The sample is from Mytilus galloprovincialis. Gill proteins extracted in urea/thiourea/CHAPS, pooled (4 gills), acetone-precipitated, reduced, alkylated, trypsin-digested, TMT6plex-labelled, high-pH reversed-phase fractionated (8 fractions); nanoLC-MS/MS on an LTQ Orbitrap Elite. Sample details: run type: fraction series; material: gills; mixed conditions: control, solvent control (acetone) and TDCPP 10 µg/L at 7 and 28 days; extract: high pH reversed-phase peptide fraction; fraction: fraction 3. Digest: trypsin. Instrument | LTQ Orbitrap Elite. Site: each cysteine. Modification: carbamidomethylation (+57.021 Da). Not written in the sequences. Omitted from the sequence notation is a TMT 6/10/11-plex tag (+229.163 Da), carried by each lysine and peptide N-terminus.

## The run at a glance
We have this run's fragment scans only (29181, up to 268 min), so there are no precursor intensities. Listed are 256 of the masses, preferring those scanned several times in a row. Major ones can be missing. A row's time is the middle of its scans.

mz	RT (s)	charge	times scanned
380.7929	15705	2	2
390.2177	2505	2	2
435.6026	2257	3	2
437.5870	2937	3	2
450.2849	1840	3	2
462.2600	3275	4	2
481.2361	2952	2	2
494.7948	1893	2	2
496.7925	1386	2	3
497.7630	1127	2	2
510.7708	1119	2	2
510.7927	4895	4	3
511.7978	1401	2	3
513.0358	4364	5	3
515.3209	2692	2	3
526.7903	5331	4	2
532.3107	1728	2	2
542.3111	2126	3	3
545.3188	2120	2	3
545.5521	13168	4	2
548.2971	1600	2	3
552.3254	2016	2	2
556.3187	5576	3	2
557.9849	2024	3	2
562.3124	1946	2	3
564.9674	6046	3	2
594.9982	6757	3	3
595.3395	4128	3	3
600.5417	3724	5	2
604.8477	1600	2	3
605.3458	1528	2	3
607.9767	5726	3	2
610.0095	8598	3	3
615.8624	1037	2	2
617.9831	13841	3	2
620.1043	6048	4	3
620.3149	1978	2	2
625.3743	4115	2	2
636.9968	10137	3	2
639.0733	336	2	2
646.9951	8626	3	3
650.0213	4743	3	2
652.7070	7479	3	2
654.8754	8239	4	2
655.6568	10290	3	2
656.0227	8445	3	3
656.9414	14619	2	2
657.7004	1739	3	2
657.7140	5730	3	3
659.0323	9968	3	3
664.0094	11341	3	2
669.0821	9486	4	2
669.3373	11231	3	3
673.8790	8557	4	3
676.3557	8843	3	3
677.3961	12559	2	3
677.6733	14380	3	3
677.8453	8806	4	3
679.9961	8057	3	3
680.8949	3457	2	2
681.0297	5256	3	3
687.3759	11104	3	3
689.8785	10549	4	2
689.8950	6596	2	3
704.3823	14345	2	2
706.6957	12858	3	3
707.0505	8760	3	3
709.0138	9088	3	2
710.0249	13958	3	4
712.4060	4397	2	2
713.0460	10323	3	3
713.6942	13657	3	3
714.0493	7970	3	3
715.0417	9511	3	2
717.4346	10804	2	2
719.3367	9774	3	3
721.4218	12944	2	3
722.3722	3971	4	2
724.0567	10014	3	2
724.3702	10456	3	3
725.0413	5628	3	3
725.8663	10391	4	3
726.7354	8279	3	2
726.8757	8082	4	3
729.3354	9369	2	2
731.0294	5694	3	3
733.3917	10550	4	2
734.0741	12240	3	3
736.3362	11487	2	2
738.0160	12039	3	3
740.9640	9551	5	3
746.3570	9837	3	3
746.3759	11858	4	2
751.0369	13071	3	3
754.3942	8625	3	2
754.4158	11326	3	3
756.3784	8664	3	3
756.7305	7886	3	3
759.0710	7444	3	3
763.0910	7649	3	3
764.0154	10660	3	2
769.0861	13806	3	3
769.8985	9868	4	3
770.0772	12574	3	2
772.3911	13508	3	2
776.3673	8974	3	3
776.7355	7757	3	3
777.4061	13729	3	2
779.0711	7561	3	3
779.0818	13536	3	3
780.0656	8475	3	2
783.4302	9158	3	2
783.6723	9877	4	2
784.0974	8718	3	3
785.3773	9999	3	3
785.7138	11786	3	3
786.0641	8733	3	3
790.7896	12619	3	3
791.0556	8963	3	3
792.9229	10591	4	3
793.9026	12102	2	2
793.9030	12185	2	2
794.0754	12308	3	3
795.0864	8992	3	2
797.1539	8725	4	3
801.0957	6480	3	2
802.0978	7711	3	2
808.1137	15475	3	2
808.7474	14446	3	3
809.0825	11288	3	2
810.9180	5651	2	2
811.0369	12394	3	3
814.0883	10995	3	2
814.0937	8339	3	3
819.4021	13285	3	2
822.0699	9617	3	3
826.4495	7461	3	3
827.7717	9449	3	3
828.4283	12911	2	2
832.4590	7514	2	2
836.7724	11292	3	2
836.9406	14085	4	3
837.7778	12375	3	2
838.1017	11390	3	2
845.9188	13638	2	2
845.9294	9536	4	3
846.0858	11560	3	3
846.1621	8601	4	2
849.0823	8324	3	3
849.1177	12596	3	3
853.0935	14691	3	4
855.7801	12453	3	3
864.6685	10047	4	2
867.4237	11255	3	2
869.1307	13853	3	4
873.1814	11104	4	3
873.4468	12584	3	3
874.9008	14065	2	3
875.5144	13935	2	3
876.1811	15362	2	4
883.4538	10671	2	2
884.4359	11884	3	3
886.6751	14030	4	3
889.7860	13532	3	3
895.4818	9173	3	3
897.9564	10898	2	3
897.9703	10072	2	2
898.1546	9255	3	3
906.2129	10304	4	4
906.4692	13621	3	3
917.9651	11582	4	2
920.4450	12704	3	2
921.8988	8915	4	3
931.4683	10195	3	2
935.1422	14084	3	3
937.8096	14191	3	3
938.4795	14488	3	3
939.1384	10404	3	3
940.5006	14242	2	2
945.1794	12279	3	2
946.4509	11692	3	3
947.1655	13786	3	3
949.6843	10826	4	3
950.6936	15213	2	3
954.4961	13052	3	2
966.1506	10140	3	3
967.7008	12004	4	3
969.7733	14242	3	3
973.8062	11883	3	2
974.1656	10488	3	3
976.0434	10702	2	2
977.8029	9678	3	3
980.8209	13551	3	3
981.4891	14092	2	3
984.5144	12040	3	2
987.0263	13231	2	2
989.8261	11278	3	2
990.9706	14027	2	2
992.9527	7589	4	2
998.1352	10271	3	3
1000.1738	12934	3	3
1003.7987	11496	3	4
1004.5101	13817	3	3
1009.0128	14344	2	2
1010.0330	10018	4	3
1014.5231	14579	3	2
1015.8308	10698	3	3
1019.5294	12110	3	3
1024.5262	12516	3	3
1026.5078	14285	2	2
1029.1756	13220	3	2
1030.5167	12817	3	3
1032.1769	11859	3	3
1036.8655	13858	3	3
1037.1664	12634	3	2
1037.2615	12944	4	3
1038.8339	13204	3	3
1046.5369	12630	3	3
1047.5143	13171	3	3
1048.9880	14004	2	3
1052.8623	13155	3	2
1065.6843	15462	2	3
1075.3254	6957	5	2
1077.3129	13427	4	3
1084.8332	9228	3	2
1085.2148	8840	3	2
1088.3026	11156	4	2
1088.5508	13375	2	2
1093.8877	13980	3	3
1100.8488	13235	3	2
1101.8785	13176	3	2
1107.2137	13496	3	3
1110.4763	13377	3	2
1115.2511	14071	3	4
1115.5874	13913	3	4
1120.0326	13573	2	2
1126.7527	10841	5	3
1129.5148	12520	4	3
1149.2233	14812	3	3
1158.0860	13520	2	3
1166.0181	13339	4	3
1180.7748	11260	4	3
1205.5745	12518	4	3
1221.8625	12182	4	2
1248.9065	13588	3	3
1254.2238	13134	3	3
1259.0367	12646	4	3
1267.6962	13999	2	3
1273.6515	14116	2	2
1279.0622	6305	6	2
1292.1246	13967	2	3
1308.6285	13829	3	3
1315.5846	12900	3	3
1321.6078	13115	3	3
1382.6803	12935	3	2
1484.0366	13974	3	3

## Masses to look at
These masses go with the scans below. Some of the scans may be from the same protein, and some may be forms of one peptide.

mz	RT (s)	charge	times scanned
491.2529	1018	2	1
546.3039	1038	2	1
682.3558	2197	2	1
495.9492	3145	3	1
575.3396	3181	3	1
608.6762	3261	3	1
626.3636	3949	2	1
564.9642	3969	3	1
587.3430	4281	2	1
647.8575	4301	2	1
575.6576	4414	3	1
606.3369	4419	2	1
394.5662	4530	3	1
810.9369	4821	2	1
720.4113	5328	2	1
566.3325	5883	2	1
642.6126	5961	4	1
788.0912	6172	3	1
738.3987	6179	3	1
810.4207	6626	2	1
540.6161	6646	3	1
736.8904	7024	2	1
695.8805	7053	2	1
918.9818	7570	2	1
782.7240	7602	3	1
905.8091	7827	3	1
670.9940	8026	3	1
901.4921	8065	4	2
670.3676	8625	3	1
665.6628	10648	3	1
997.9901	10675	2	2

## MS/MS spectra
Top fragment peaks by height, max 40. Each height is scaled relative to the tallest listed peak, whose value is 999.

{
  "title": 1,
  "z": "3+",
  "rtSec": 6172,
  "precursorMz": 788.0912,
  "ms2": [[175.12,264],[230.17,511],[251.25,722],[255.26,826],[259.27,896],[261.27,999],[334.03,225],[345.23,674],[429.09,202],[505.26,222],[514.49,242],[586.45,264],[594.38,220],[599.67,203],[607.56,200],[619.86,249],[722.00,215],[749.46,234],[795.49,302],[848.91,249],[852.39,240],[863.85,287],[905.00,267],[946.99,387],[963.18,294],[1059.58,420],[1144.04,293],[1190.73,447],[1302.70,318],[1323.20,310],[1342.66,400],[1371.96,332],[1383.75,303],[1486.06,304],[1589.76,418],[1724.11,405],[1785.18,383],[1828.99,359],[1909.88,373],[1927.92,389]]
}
Labelled peaks: y1 +R at 175.12, y3 +VA at 345.23, y10 at 1059.58, y13 +GSV at 1302.70, whole tag at 230.17
Match: AKN[Deamidated]GDDGSVSNTVVVDVAR
P(correct): 60%
Not ruled out: something else [40%]
Protein: Putative C1q domain containing protein MgC1q9 (MgC1q9, F0V446), if the peptide is right

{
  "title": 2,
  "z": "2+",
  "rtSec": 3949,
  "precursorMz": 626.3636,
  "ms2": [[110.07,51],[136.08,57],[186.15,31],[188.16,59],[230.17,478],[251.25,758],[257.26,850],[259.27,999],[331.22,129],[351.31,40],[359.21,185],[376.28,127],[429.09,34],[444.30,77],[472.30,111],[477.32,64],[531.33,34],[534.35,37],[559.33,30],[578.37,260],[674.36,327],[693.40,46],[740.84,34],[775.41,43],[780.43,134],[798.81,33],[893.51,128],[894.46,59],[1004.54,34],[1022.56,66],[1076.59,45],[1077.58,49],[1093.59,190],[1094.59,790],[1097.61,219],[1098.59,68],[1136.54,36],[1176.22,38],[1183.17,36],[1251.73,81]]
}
Labelled peaks: y1 +K at 376.28, y2 +T at 477.32, y3 +T at 578.37, y4 +D at 693.40, y5 +S at 780.43, y6 +L at 893.51, b1 +E at 359.21, b2 +L at 472.30, b3 +S at 559.33, b4 +D at 674.36, b5 +T at 775.41, a1 at 331.22, a2 at 444.30, a3 at 531.33, precursor at 1251.73, whole tag at 230.17
Match: ELSDTTK
P(correct): 90%
Not ruled out: none
Protein: Isoleucine--tRNA ligase, cytoplasmic (MGAL_10B019699, A0A8B6DZ60)

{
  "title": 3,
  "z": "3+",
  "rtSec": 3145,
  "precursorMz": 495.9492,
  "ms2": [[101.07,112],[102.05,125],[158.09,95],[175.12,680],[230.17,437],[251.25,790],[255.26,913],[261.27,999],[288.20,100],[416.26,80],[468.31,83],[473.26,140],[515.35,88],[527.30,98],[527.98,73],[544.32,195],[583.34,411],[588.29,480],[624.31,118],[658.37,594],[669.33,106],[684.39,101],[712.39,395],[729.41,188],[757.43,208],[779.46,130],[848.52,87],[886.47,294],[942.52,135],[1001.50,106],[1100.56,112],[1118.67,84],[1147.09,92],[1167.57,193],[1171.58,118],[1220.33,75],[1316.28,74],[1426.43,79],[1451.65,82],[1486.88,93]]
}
Labelled peaks: y1 +R at 175.12, y2 +L at 288.20, y3 +Q at 416.26, y4 +Q at 544.32, y5 +N at 658.37, y6 +V at 757.43, y7 +E at 886.47, y8 +D at 1001.50, y9 +V at 1100.56, b4 at 729.41, b6 +VN at 942.52, y1-NH3 at 158.09, y4-NH3 at 527.30, b2-NH3 at 468.31, b3-NH3 at 583.34, b4-NH3 at 712.39, imm(Q) at 101.07, imm(E) at 102.05, whole tag at 230.17
Match: RVDEVNQQLR
P(correct): 99%
Not ruled out: none
Protein: Ribosome-binding protein 1 (MGAL_10B058790, A0A8B6CZE9)

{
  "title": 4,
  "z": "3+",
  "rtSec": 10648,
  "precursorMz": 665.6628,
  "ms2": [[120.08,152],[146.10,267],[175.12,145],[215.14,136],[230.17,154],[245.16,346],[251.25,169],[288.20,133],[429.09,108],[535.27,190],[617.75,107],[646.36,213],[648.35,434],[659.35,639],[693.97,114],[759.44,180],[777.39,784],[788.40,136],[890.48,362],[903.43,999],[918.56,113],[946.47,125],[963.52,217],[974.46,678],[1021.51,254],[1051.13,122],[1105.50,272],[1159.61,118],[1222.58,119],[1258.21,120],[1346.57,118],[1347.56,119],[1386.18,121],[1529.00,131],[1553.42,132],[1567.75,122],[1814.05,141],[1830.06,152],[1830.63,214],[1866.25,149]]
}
Labelled peaks: y1 +R at 175.12, y4 +LCS at 535.27, y5 +I at 648.35, y6 +E at 777.39, y7 +I at 890.48, y8 +M at 1021.51, b5 at 659.35, b6 +E at 788.40, b7 +D at 903.43, b8 +A at 974.46, b9 +M at 1105.50, a8 at 946.47, whole tag at 230.17
Match: GVGTDEDAMIEILCSR
P(correct): 99%
Not ruled out: none
Protein: Annexin (MGAL_10B077544, A0A8B6CAA6)

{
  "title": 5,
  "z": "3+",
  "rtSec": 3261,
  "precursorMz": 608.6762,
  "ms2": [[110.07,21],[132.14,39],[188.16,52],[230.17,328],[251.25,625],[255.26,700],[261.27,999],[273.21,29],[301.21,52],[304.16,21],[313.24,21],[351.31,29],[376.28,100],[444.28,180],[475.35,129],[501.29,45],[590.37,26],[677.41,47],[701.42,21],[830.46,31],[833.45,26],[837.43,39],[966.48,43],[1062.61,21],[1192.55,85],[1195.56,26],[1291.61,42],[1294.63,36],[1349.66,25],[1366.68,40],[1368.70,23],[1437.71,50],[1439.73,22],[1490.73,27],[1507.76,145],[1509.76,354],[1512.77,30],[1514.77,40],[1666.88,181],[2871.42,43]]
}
Labelled peaks: y1 +K at 376.28, y2 +V at 475.35, y3 +D at 590.37, y4 +S at 677.41, y5 +C at 837.43, y6 +E at 966.48, b1 +A at 301.21, b3 +AE at 501.29, a1 at 273.21, whole tag at 230.17
Match: AAEKECSDVK
P(correct): 90%
Not ruled out: none
Protein: Ribosome-binding protein 1 (MGAL_10B058790, A0A8B6CZE9)

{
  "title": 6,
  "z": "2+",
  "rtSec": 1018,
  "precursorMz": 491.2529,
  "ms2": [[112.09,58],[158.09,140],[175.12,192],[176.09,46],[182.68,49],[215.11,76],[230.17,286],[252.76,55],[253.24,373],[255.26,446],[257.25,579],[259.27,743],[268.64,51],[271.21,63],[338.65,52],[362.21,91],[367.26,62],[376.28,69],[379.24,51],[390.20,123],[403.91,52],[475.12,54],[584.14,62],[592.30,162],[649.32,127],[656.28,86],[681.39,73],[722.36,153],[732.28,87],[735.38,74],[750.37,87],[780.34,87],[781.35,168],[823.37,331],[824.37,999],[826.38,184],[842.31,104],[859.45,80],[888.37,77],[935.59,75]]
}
Labelled peaks: y1 +R at 175.12, b1 +C at 390.20, b3 +TT at 592.30, b4 +G at 649.32, b5 +T at 750.37, y1-NH3 at 158.09, y2-NH3 at 215.11, a1 at 362.21, imm(R-NH3) at 112.09, whole tag at 230.17
Match: CTTGTGR
P(correct): 70%
Not ruled out: something else [30%]
Protein: Large subunit ribosomal protein L37e (MGAL_10B070291, A0A8B6BGD5), if the peptide is right

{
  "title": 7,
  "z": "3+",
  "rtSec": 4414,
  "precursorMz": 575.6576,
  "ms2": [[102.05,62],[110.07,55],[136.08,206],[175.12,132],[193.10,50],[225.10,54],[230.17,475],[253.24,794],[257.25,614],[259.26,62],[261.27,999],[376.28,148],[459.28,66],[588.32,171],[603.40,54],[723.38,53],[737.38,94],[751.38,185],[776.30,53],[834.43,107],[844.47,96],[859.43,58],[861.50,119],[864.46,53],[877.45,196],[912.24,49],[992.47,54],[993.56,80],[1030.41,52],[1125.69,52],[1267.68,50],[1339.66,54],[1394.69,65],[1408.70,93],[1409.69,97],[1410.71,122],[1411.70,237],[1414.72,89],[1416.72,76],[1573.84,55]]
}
Labelled peaks: y1 +R at 175.12, y5 at 861.50, b2 +TQ at 459.28, b3 +E at 588.32, b4 +Y at 751.38, b5 +L at 864.46, y5-NH3 at 844.47, a4 at 723.38, imm(E) at 102.05, imm(Y) at 136.08, whole tag at 230.17
Match: TQEYLAEKER
P(correct): 99%
Not ruled out: none
Protein: H15 domain-containing protein (MGAL_10B093804, A0A8B6DHD7)

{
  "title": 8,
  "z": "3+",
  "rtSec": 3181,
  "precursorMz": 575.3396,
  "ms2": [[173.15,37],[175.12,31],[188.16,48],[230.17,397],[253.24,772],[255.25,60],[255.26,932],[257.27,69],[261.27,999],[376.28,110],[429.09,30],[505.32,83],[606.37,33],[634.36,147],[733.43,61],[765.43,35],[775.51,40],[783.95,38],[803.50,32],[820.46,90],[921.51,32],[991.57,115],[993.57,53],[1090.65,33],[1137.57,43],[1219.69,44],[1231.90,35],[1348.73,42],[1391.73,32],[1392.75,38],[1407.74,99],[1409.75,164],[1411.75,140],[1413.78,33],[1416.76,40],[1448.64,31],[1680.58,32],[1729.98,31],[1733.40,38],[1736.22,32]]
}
Labelled peaks: y1 +K at 376.28, y2 +E at 505.32, y3 +E at 634.36, y4 +V at 733.43, y5 +S at 820.46, y6 +T at 921.51, y8 +SE at 1137.57, b3 +KSE at 803.50, b6 +TSV at 1090.65, b7 +E at 1219.69, b8 +E at 1348.73, a3 at 775.51, whole tag at 230.17
Match: KSETSVEEK
P(correct): 99%
Not ruled out: none
Protein: Peroxin-19 (MGAL_10B046529, A0A8B6H8H9)

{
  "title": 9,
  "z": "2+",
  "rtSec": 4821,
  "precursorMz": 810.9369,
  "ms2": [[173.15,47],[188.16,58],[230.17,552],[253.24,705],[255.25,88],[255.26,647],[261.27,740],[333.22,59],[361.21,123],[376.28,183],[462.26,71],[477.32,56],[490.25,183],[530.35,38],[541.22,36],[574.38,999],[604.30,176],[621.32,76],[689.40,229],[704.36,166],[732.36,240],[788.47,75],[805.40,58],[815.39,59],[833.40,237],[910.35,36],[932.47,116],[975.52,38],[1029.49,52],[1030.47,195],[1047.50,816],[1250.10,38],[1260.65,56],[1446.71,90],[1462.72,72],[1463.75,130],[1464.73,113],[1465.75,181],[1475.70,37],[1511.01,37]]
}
Labelled peaks: y1 +K at 376.28, y2 +T at 477.32, y3 +P at 574.38, y4 +D at 689.40, y5 +V at 788.47, y9 at 1260.65, b1 +M at 361.21, b2 +E at 490.25, b3 +N at 604.30, b4 +Q at 732.36, b5 +T at 833.40, b6 +V at 932.47, b7 +D at 1047.50, b5-H2O at 815.39, b7-H2O at 1029.49, b7-NH3 at 1030.47, a1 at 333.22, a2 at 462.26, a4 at 704.36, a5 at 805.40, whole tag at 230.17
Match: MENQTVDPTK
P(correct): 99%
Not ruled out: none
Protein: Annexin (MGAL_10B077544, A0A8B6CAA6)

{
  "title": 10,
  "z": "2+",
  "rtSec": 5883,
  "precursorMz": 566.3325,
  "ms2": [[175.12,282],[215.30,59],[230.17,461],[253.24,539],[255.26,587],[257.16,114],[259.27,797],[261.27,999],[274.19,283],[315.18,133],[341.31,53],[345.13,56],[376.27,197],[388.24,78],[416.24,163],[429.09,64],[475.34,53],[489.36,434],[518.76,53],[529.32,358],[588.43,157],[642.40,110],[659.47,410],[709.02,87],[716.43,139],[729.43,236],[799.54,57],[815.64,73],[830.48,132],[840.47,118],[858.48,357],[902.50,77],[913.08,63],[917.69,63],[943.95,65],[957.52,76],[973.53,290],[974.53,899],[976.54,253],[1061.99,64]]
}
Labelled peaks: y1 +R at 175.12, y2 +V at 274.19, y6 at 716.43, b2 +GE at 416.24, b3 +L at 529.32, b4 +L at 642.40, b5 +S at 729.43, b6 +E at 858.48, y2-NH3 at 257.16, b6-H2O at 840.47, a2 at 388.24, a6 at 830.48, whole tag at 230.17
Match: GELLSEVR
P(correct): 99%
Not ruled out: none
Protein: Axonemal dynein light chain domain-containing protein 1 (MGAL_10B013181, A0A8B6EFB5)

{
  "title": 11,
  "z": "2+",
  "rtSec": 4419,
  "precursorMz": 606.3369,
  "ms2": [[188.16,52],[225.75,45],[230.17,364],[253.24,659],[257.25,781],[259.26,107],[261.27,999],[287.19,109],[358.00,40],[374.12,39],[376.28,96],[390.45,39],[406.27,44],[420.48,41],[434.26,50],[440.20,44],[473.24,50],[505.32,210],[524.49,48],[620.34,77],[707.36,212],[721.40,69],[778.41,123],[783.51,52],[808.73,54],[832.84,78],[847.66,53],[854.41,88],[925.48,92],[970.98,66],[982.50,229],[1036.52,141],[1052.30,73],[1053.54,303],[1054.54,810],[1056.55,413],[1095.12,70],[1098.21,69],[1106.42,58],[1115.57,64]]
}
Labelled peaks: y1 +K at 376.28, y2 +E at 505.32, y3 +D at 620.34, y4 +T at 721.40, y5 +G at 778.41, y6 +F at 925.48, b1 +G at 287.19, b2 +F at 434.26, b5 +GTD at 707.36, a2 at 406.27, whole tag at 230.17
Match: GFGTDEK
P(correct): 99%
Not ruled out: none
Protein: Annexin (MGAL_10B077544, A0A8B6CAA6)

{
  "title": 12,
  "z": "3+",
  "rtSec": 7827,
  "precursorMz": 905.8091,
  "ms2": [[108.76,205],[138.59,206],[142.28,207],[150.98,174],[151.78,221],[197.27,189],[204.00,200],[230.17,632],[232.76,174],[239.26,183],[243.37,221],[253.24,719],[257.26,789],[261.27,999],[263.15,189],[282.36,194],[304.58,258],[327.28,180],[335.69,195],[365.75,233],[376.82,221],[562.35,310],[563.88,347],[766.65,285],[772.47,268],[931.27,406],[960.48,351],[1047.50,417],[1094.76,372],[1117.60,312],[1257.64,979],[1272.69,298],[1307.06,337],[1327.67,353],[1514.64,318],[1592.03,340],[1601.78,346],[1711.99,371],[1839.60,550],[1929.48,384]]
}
Labelled peaks: y10 at 960.48, y11 +S at 1047.50, y13 +PI at 1257.64, b5 at 772.47, b8 +EES at 1117.60, whole tag at 230.17
Match: ITQSLEESANRPISATEAAAAAER
P(correct): 60%
Not ruled out: something else [40%]
Protein: HECT-type E3 ubiquitin transferase (MGAL_10B066880, A0A8B6G1D3), if the peptide is right

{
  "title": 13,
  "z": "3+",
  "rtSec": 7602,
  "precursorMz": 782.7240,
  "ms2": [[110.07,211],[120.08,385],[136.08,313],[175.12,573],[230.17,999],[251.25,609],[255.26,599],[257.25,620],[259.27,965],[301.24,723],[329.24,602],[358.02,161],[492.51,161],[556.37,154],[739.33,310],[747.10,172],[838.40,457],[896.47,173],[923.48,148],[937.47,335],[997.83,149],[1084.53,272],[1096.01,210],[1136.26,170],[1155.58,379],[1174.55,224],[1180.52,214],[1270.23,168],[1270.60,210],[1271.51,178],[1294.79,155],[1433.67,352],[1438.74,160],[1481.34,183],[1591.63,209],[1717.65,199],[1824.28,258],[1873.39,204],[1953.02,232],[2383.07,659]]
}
Labelled peaks: y1 +R at 175.12, y6 at 739.33, y7 +V at 838.40, y8 +V at 937.47, y9 +F at 1084.53, y10 +A at 1155.58, y11 +D at 1270.60, y12 +Y at 1433.67, b1 +V at 329.24, b6-NH3 at 896.47, b8-NH3 at 1174.55, a1 at 301.24, imm(F) at 120.08, imm(Y) at 136.08, whole tag at 230.17
Match: VPESDRYDAFVVYGNTER
P(correct): 99%
Not ruled out: none
Protein: Myeloid differentiation primary response protein MyD88 (MGAL_10B070100, A0A8B6EZT9)

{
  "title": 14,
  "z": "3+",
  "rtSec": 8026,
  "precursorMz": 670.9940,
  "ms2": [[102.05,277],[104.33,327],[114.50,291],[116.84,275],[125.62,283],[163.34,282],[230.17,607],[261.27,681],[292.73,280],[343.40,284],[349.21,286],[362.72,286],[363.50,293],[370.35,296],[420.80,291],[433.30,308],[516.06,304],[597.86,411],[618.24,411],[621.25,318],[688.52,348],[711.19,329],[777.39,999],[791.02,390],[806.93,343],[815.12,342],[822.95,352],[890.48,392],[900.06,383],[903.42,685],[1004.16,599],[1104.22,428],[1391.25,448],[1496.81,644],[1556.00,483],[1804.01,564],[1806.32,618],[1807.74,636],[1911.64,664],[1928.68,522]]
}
Against scan 4, the neutral mass is about 15.99 Da heavier. Recurring here: scan 4's b7, y6 and y7.
Labelled peaks: y6 at 777.39, y7 +I at 890.48, b7 at 903.42, imm(E) at 102.05, whole tag at 230.17
Match: GVGTDEDAM[Oxidation]IEILCSR
P(correct): 60%
Not ruled out: something else [40%]
Protein: Annexin (MGAL_10B077544, A0A8B6CAA6), if the peptide is right

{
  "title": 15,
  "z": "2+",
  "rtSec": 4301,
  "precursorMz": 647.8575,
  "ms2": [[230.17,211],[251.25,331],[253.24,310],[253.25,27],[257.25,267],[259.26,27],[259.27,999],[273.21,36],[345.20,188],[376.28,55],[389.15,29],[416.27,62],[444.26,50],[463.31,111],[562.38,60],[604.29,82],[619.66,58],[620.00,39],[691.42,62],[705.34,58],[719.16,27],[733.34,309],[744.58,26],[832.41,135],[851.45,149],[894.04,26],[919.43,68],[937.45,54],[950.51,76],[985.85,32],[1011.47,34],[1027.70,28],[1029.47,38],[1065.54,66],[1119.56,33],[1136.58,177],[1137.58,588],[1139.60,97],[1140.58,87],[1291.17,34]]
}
Labelled peaks: y1 +K at 376.28, y2 +S at 463.31, y3 +V at 562.38, y4 +E at 691.42, y5 +C at 851.45, y6 +V at 950.51, b1 +D at 345.20, b2 +V at 444.26, b3 +C at 604.29, b4 +E at 733.34, b5 +V at 832.41, b6 +S at 919.43, a2 at 416.27, a4 at 705.34, internal VCE at 389.15, whole tag at 230.17
Match: DVCEVSK
P(correct): 99%
Not ruled out: none
Protein: Putative C1q domain containing protein MgC1q87 (MgC1q87, F0V4C4)

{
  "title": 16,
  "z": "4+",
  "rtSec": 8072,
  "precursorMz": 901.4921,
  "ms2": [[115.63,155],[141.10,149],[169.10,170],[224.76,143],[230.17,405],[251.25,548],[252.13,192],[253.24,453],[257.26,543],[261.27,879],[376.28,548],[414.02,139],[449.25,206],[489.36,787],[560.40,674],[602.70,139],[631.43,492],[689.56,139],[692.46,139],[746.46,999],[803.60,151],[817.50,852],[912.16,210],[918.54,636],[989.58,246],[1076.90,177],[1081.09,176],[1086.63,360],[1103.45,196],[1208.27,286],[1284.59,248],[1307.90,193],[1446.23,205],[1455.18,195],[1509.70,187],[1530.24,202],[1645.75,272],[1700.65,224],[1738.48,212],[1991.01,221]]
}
Labelled peaks: y1 +K at 376.28, y2 +L at 489.36, y3 +A at 560.40, y4 +A at 631.43, y5 +D at 746.46, y6 +A at 817.50, y7 +T at 918.54, y8 +A at 989.58, y9 +P at 1086.63, internal PA-CO at 141.10, internal PA at 169.10, whole tag at 230.17
Match: KEEKQEEEVDIDLEDPATADAALK
P(correct): 90%
Not ruled out: none
Protein: Peroxin-19 (MGAL_10B046529, A0A8B6H8H9)

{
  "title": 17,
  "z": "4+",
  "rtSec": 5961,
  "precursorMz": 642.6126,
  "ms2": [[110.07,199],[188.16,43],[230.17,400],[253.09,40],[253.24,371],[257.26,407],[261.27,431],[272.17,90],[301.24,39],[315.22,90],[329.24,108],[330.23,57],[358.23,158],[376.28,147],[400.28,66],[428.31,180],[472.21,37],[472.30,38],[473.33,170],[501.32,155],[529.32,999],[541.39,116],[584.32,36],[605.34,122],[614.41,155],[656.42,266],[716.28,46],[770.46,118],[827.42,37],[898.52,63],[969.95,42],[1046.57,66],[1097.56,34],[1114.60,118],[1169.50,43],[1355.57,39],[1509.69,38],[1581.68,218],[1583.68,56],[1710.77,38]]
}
Labelled peaks: y1 +K at 376.28, y2 +P at 473.33, b1 +V at 329.24, b2 +V at 428.31, b3 +L at 541.39, b4 +D at 656.42, b5 +N at 770.46, b6 +Q at 898.52, b8 +TD at 1114.60, b8-NH3 at 1097.56, a1 at 301.24, imm(H) at 110.07, whole tag at 230.17
Match: VVLDNQTDHLDEEKPK
P(correct): 99%
Not ruled out: none
Protein: AP-3 complex subunit delta (MGAL_10B013723, A0A8B6GT04)

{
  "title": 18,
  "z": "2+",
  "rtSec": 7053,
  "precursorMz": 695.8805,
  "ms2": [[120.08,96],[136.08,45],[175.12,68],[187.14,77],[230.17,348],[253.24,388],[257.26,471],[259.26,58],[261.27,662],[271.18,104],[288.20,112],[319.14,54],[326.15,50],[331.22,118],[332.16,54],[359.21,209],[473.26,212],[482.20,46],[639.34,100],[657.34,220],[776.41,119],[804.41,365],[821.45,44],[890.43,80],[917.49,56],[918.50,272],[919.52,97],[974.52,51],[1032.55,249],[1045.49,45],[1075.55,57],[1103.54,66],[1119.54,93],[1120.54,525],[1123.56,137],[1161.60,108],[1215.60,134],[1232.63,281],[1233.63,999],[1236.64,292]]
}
Labelled peaks: y2 +RL at 288.20, y7 at 821.45, y8 +P at 918.50, y9 +N at 1032.55, b1 +E at 359.21, b2 +N at 473.26, b4 +PS at 657.34, b5 +F at 804.41, b6 +I at 917.49, b7 +G at 974.52, y2-NH3 at 271.18, b4-H2O at 639.34, a1 at 331.22, a5 at 776.41, internal PSF at 332.16, imm(F) at 120.08, whole tag at 230.17
Match: ENPSFIGERL
P(correct): 99%
Not ruled out: none
Protein: Transporter (MGAL_10B032290, A0A8B6HIQ2)

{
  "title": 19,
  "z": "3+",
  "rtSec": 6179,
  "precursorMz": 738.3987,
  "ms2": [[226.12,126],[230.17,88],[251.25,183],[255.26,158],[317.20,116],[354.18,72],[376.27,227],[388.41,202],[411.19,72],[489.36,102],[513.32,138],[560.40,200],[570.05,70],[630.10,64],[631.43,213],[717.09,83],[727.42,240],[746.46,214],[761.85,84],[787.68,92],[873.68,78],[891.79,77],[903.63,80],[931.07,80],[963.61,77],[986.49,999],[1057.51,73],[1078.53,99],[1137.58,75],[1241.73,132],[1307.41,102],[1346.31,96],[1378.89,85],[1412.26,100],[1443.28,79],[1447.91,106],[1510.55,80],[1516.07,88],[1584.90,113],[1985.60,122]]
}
Labelled peaks: y1 +K at 376.27, y2 +L at 489.36, y3 +A at 560.40, y4 +A at 631.43, y5 +D at 746.46, b1 +S at 317.20, b3 +PV at 513.32, b5 +VD at 727.42, b8 +SGD at 986.49, internal PQ at 226.12, internal PQQ at 354.18, whole tag at 230.17
Match: SPVVDSGDPQQQDAALK
P(correct): 99%
Not ruled out: none
Protein: Peroxin-19 (MGAL_10B046529, A0A8B6H8H9)

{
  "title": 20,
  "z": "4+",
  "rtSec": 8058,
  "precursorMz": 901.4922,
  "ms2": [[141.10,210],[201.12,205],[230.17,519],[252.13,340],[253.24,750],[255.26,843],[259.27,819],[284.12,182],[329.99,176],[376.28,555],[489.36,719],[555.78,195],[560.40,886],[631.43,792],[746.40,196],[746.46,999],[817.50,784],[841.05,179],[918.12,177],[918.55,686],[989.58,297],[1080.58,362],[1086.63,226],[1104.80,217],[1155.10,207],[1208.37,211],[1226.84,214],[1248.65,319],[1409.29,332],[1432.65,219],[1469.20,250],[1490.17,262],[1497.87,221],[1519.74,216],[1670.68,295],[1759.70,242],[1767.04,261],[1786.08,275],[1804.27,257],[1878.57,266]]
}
The same precursor as scan 16 and at about the same time. Recurring here: scan 16's y2, y3, y4, y5, y6, y7, y8 and y9.
Labelled peaks: y1 +K at 376.28, y2 +L at 489.36, y3 +A at 560.40, y4 +A at 631.43, y5 +D at 746.46, y6 +A at 817.50, y7 +T at 918.55, y8 +A at 989.58, y9 +P at 1086.63, b12++ at 1080.58, internal DPA at 284.12, whole tag at 230.17
Match: KEEKQEEEVDIDLEDPATADAALK
P(correct): 90%
Not ruled out: none
Protein: Peroxin-19 (MGAL_10B046529, A0A8B6H8H9)

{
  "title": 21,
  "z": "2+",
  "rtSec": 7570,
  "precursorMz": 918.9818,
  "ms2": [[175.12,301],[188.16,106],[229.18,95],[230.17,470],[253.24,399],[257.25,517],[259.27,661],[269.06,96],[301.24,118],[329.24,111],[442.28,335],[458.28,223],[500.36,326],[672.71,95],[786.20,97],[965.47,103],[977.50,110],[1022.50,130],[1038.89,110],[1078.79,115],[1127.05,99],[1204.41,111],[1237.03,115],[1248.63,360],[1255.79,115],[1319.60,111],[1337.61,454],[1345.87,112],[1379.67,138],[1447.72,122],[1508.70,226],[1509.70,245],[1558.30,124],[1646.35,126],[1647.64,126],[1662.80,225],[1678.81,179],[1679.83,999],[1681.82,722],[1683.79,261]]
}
Labelled peaks: y1 +R at 175.12, y4 +VII at 500.36, y12 at 1248.63, y13 +M at 1379.67, y14 +E at 1508.70, b1 +V at 329.24, b2 +E at 458.28, b7 at 965.47, b8 +G at 1022.50, b11 +AED at 1337.61, b11-H2O at 1319.60, a1 at 301.24, whole tag at 230.17, y14 M+1 at 1509.70
Match: VEMSTTSGAEDVIIR
P(correct): 99%
Not ruled out: none
Protein: Integrin beta (MGAL_10B081460, A0A8B6DS00)

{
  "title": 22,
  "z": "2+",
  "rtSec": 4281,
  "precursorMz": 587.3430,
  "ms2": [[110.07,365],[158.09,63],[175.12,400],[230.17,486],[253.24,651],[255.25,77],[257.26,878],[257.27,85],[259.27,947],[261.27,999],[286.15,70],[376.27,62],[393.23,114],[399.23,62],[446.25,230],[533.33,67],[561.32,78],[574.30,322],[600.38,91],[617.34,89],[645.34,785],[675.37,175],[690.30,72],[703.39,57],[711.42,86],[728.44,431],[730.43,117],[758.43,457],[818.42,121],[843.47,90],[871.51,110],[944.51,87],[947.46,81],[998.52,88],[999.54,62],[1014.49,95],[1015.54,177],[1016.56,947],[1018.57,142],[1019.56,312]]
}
Labelled peaks: y1 +R at 175.12, y5 at 600.38, y6 +Q at 728.44, y7 +D at 843.47, b2 +TD at 446.25, b3 +Q at 574.30, b4 +A at 645.34, b5 +L at 758.43, b6 +L at 871.51, y1-NH3 at 158.09, y2-NH3 at 286.15, y3-NH3 at 399.23, y6-NH3 at 711.42, a4 at 617.34, a5 at 730.43, whole tag at 230.17
Match: TDQALLQR
P(correct): 99%
Not ruled out: none
Protein: Ribosome-binding protein 1 (MGAL_10B058790, A0A8B6CZE9)

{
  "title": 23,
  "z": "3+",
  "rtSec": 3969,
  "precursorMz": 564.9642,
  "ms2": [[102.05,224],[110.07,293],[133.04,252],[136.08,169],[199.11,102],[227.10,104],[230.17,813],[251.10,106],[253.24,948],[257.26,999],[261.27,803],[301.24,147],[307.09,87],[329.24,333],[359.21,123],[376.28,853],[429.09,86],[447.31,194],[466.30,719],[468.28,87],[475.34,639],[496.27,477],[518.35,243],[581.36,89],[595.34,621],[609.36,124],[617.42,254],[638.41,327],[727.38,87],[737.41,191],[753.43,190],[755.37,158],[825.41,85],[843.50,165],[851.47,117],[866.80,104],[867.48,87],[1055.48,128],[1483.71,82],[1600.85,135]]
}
Labelled peaks: y1 +K at 376.28, y2 +V at 475.34, y3 +Y at 638.41, y4 +D at 753.43, y5 +N at 867.48, b1 +V at 329.24, b2 +H at 466.30, b3 +E at 595.34, b4 +C at 755.37, b7 +AND at 1055.48, a1 at 301.24, a4 at 727.38, imm(E) at 102.05, imm(H) at 110.07, imm(C(cam)) at 133.04, imm(Y) at 136.08, whole tag at 230.17
Match: VHECANDYVK
P(correct): 99%
Not ruled out: none
Protein: Uncharacterized protein (MGAL_10B077682, A0A8B6BZV6)

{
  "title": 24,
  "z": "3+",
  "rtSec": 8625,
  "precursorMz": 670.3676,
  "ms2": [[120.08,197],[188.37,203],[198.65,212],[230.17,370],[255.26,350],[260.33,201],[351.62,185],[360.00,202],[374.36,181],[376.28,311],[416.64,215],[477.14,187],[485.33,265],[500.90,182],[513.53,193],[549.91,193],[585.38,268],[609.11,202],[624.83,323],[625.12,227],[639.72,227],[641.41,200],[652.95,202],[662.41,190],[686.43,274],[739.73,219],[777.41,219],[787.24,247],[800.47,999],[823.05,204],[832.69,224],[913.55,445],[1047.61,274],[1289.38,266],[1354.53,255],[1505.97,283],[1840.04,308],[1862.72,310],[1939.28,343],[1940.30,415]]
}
Labelled peaks: y1 +K at 376.28, b3 +LLE at 585.38, b4 +T at 686.43, b5 +N at 800.47, b6 +L at 913.55, whole tag at 230.17
Match: LLETNLVTEDEM[Oxidation]K
P(correct): 90%
Not ruled out: none
Protein: Pyruvate dehydrogenase E1 component subunit alpha (MGAL_10B090288, A0A8B6BVX9)

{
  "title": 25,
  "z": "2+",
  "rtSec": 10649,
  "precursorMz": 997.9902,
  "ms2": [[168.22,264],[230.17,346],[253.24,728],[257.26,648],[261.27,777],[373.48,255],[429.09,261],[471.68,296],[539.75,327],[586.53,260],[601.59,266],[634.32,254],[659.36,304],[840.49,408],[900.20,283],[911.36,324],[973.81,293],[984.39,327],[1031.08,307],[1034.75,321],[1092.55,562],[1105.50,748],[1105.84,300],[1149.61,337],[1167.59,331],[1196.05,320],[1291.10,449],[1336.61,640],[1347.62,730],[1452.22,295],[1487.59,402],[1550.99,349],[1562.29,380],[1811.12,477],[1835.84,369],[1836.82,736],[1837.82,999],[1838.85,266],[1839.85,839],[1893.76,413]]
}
Labelled peaks: y9 at 1092.55, y11 +ED at 1336.61, b5 at 659.36, b9 at 1105.50, b11 +IE at 1347.62, whole tag at 230.17
Match: GVGTDEDAMIEILCSR
P(correct): 90%
Not ruled out: none
Protein: Annexin (MGAL_10B077544, A0A8B6CAA6)

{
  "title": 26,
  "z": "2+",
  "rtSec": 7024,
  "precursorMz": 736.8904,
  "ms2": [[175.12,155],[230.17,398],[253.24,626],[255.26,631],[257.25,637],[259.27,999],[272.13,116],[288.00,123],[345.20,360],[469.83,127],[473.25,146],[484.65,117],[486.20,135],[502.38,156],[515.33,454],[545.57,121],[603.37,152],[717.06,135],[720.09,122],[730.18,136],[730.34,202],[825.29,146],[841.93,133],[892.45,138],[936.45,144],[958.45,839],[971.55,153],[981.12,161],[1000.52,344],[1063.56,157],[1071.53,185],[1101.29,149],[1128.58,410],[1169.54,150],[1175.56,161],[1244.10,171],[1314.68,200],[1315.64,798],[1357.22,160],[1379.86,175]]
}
Labelled peaks: y1 +R at 175.12, y4 +LIN at 515.33, y8 at 1000.52, y9 +Q at 1128.58, b1 +D at 345.20, b2 +Q at 473.25, b4 +PC at 730.34, b6 +LD at 958.45, b7 +L at 1071.53, y2-NH3 at 272.13, internal PCLD at 486.20, whole tag at 230.17
Match: DQPCLDLINR
P(correct): 99%
Not ruled out: none
Protein: Rab GDP dissociation inhibitor (MGAL_10B006587, A0A8B6BG90)

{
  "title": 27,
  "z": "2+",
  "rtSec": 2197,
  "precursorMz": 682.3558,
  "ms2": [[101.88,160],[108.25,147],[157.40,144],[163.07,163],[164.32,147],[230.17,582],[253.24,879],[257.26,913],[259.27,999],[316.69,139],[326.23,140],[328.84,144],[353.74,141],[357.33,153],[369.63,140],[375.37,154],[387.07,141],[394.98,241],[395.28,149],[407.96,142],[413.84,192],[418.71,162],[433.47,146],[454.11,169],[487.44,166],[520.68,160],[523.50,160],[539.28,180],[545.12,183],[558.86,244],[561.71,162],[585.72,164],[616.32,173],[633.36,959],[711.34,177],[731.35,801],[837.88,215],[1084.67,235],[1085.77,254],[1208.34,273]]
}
Labelled peaks: y3 +PCK at 633.36, b4 at 616.32, b5 +D at 731.35, whole tag at 230.17
Match: GNTNDPCK
P(correct): 80%
Not ruled out: something else [20%]
Protein: TRIAP1/MDM35 family protein (MGAL_10B011746, A0A8B6HLB6), if the peptide is right

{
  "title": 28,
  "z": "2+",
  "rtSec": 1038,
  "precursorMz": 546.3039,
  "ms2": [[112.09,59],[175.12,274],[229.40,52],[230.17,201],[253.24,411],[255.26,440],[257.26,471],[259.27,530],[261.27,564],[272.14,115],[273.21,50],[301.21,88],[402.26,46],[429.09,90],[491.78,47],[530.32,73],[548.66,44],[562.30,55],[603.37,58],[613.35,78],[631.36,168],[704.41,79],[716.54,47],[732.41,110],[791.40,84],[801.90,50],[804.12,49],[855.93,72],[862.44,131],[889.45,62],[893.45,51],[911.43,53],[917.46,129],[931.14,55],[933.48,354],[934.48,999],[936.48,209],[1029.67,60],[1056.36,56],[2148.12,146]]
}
Labelled peaks: y1 +R at 175.12, y5 at 562.30, y7 +TQ at 791.40, b1 +A at 301.21, b2 +T at 402.26, b3 +Q at 530.32, b4 +T at 631.36, b5 +T at 732.41, y2-NH3 at 272.14, b4-H2O at 613.35, a1 at 273.21, a4 at 603.37, a5 at 704.41, imm(R-NH3) at 112.09, whole tag at 230.17
Match: ATQTTANR
P(correct): 99%
Not ruled out: none
Protein: Integrin beta (MGAL_10B063818, A0A8B6D8N2)

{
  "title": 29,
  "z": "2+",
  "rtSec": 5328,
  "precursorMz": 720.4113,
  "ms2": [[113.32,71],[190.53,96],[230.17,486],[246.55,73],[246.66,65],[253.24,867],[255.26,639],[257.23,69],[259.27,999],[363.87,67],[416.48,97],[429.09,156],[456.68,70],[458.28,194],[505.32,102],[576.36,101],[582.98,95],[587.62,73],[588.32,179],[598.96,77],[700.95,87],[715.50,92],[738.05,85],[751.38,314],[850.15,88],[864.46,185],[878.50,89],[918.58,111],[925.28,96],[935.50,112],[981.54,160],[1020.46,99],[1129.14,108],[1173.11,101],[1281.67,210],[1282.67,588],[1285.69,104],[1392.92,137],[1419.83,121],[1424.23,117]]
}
Against scan 7, the neutral mass is about 285.14 Da lighter. The peaks in common include that scan's b3, b4 and b5. Shifted by that mass: scan 7's y5 to 576.36 (y3 here).
Labelled peaks: y2 +EK at 505.32, y3 +A at 576.36, y6 +EYL at 981.54, b3 +TQE at 588.32, b4 +Y at 751.38, b5 +L at 864.46, b6 +A at 935.50, whole tag at 230.17
Match: TQEYLAEK
P(correct): 99%
Not ruled out: none
Protein: H15 domain-containing protein (MGAL_10B093804, A0A8B6DHD7)

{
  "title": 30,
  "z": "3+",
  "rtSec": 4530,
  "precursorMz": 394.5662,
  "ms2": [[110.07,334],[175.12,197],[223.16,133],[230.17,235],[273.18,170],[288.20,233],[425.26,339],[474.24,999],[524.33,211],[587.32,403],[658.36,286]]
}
Labelled peaks: y1 +R at 175.12, y2 +I at 288.20, y3 +H at 425.26, y4 +V at 524.33, b2 +ED at 474.24, b3 +L at 587.32, b4 +A at 658.36, imm(H) at 110.07, whole tag at 230.17
Match: EDLAVHIR
P(correct): 99%
Not ruled out: none
Protein: HECT-type E3 ubiquitin transferase (MGAL_10B066880, A0A8B6G1D3)

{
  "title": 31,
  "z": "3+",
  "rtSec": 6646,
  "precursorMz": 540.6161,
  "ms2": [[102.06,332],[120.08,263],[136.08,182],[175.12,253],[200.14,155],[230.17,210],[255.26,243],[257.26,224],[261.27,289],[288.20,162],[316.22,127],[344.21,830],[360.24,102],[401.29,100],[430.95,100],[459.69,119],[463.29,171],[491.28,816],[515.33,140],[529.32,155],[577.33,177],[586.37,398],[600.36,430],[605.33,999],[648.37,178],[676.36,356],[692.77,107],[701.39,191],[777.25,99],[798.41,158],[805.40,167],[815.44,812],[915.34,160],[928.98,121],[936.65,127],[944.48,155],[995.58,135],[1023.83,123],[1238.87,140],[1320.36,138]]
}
Labelled peaks: y1 +R at 175.12, y2 +L at 288.20, y3 +I at 401.29, y4 +N at 515.33, y5 +A at 586.37, y6 +D at 701.39, y7 +N at 815.44, y8 +E at 944.48, b1 +N at 344.21, b2 +F at 491.28, b3 +N at 605.33, b4 +A at 676.36, b5 +E at 805.40, y7-NH3 at 798.41, a1 at 316.22, a2 at 463.29, a3 at 577.33, a4 at 648.37, imm(E) at 102.06, imm(F) at 120.08, whole tag at 230.17
Match: NFNAENDANILR
P(correct): 99%
Not ruled out: none
Protein: Annexin (MGAL_10B077544, A0A8B6CAA6)

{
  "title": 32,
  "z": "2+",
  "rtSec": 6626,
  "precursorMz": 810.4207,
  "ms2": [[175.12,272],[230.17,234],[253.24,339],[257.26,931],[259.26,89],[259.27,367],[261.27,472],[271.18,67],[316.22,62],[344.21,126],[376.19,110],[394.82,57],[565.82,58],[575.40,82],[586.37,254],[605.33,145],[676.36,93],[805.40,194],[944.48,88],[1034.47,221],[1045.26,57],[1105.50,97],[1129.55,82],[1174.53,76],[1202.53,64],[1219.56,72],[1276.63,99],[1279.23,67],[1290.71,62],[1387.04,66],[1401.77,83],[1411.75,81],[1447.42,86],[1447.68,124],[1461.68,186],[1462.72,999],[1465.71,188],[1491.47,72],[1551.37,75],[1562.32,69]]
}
The same neutral mass as scan 31, at another charge and at about the same time. The peaks in common include that scan's b1, b3, b4, b5, y1, y5 and y8.
Labelled peaks: y1 +R at 175.12, y5 at 586.37, y8 +END at 944.48, y10 +NA at 1129.55, y11 +F at 1276.63, b1 +N at 344.21, b3 +FN at 605.33, b4 +A at 676.36, b5 +E at 805.40, b7 +ND at 1034.47, b8 +A at 1105.50, b9 +N at 1219.56, y2-NH3 at 271.18, b9-NH3 at 1202.53, a1 at 316.22, whole tag at 230.17
Match: NFNAENDANILR
P(correct): 99%
Not ruled out: none
Protein: Annexin (MGAL_10B077544, A0A8B6CAA6)

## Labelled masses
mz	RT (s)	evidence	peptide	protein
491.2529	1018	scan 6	CTTGTGR (uncertain)	Large subunit ribosomal protein L37e (A0A8B6BGD5), if the peptide is right
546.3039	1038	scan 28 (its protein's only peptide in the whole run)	ATQTTANR	Integrin beta (A0A8B6D8N2) (rests on one peptide)
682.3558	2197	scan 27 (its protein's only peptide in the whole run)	GNTNDPCK (uncertain)	TRIAP1/MDM35 family protein (A0A8B6HLB6), if the peptide is right (rests on one peptide)
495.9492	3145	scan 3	RVDEVNQQLR	Ribosome-binding protein 1 (A0A8B6CZE9)
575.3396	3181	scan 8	KSETSVEEK	Peroxin-19 (A0A8B6H8H9)
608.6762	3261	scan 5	AAEKECSDVK	Ribosome-binding protein 1 (A0A8B6CZE9)
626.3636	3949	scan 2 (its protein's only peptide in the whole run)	ELSDTTK	Isoleucine--tRNA ligase, cytoplasmic (A0A8B6DZ60) (rests on one peptide)
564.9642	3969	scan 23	VHECANDYVK	Uncharacterized protein (A0A8B6BZV6)
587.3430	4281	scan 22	TDQALLQR	Ribosome-binding protein 1 (A0A8B6CZE9)
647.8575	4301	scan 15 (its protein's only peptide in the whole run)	DVCEVSK	MgC1q87 (rests on one peptide)
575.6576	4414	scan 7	TQEYLAEKER	H15 domain-containing protein (A0A8B6DHD7)
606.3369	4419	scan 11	GFGTDEK	Annexin (A0A8B6CAA6)
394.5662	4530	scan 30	EDLAVHIR	HECT-type E3 ubiquitin transferase (A0A8B6G1D3)
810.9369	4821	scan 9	MENQTVDPTK	Annexin (A0A8B6CAA6)
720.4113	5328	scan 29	TQEYLAEK	H15 domain-containing protein (A0A8B6DHD7)
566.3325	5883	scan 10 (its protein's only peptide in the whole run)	GELLSEVR	Axonemal dynein light chain domain-containing protein 1 (A0A8B6EFB5) (rests on one peptide)
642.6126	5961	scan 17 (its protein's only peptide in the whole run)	VVLDNQTDHLDEEKPK	AP-3 complex subunit delta (A0A8B6GT04) (rests on one peptide)
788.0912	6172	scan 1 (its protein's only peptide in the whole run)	AKN[Deamidated]GDDGSVSNTVVVDVAR (uncertain)	MgC1q9, if the peptide is right (rests on one peptide)
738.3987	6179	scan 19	SPVVDSGDPQQQDAALK	Peroxin-19 (A0A8B6H8H9)
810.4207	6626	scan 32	NFNAENDANILR	Annexin (A0A8B6CAA6)
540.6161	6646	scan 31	NFNAENDANILR	Annexin (A0A8B6CAA6)
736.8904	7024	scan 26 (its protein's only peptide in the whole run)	DQPCLDLINR	Rab GDP dissociation inhibitor (A0A8B6BG90) (rests on one peptide)
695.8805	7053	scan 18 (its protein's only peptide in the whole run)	ENPSFIGERL	Transporter (A0A8B6HIQ2) (rests on one peptide)
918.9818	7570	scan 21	VEMSTTSGAEDVIIR	Integrin beta (A0A8B6DS00)
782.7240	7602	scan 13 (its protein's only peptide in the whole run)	VPESDRYDAFVVYGNTER	Myeloid differentiation primary response protein MyD88 (A0A8B6EZT9) (rests on one peptide)
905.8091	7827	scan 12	ITQSLEESANRPISATEAAAAAER (uncertain)	HECT-type E3 ubiquitin transferase (A0A8B6G1D3), if the peptide is right
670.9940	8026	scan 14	GVGTDEDAM[Oxidation]IEILCSR (uncertain)	Annexin (A0A8B6CAA6), if the peptide is right
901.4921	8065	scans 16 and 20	KEEKQEEEVDIDLEDPATADAALK	Peroxin-19 (A0A8B6H8H9)
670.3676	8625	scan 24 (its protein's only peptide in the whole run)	LLETNLVTEDEM[Oxidation]K	Pyruvate dehydrogenase E1 component subunit alpha (A0A8B6BVX9) (rests on one peptide)
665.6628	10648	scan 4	GVGTDEDAMIEILCSR	Annexin (A0A8B6CAA6)
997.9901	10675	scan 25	GVGTDEDAMIEILCSR	Annexin (A0A8B6CAA6)

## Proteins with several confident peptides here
- Scans 3, 5 and 22: 3 peptides of Ribosome-binding protein 1 (MGAL_10B058790, A0A8B6CZE9). These scans cover residues 163-172, 187-196 and 462-469 of its 745 residues.
- Scans 4, 9, 11, 25, 31 and 32: 4 peptides of Annexin (MGAL_10B077544, A0A8B6CAA6). These scans cover residues 168-179, 184-190, 256-271 and 329-338 of its 488 residues. Scan 14 may belong here too.
- Scans 7 and 29: 2 peptides of H15 domain-containing protein (MGAL_10B093804, A0A8B6DHD7). These scans cover residues 10-19 of its 534 residues.
- Scans 8, 16, 19 and 20: 3 peptides of Peroxin-19 (MGAL_10B046529, A0A8B6H8H9). These scans cover residues 76-92, 343-366 and 462-470 of its 797 residues.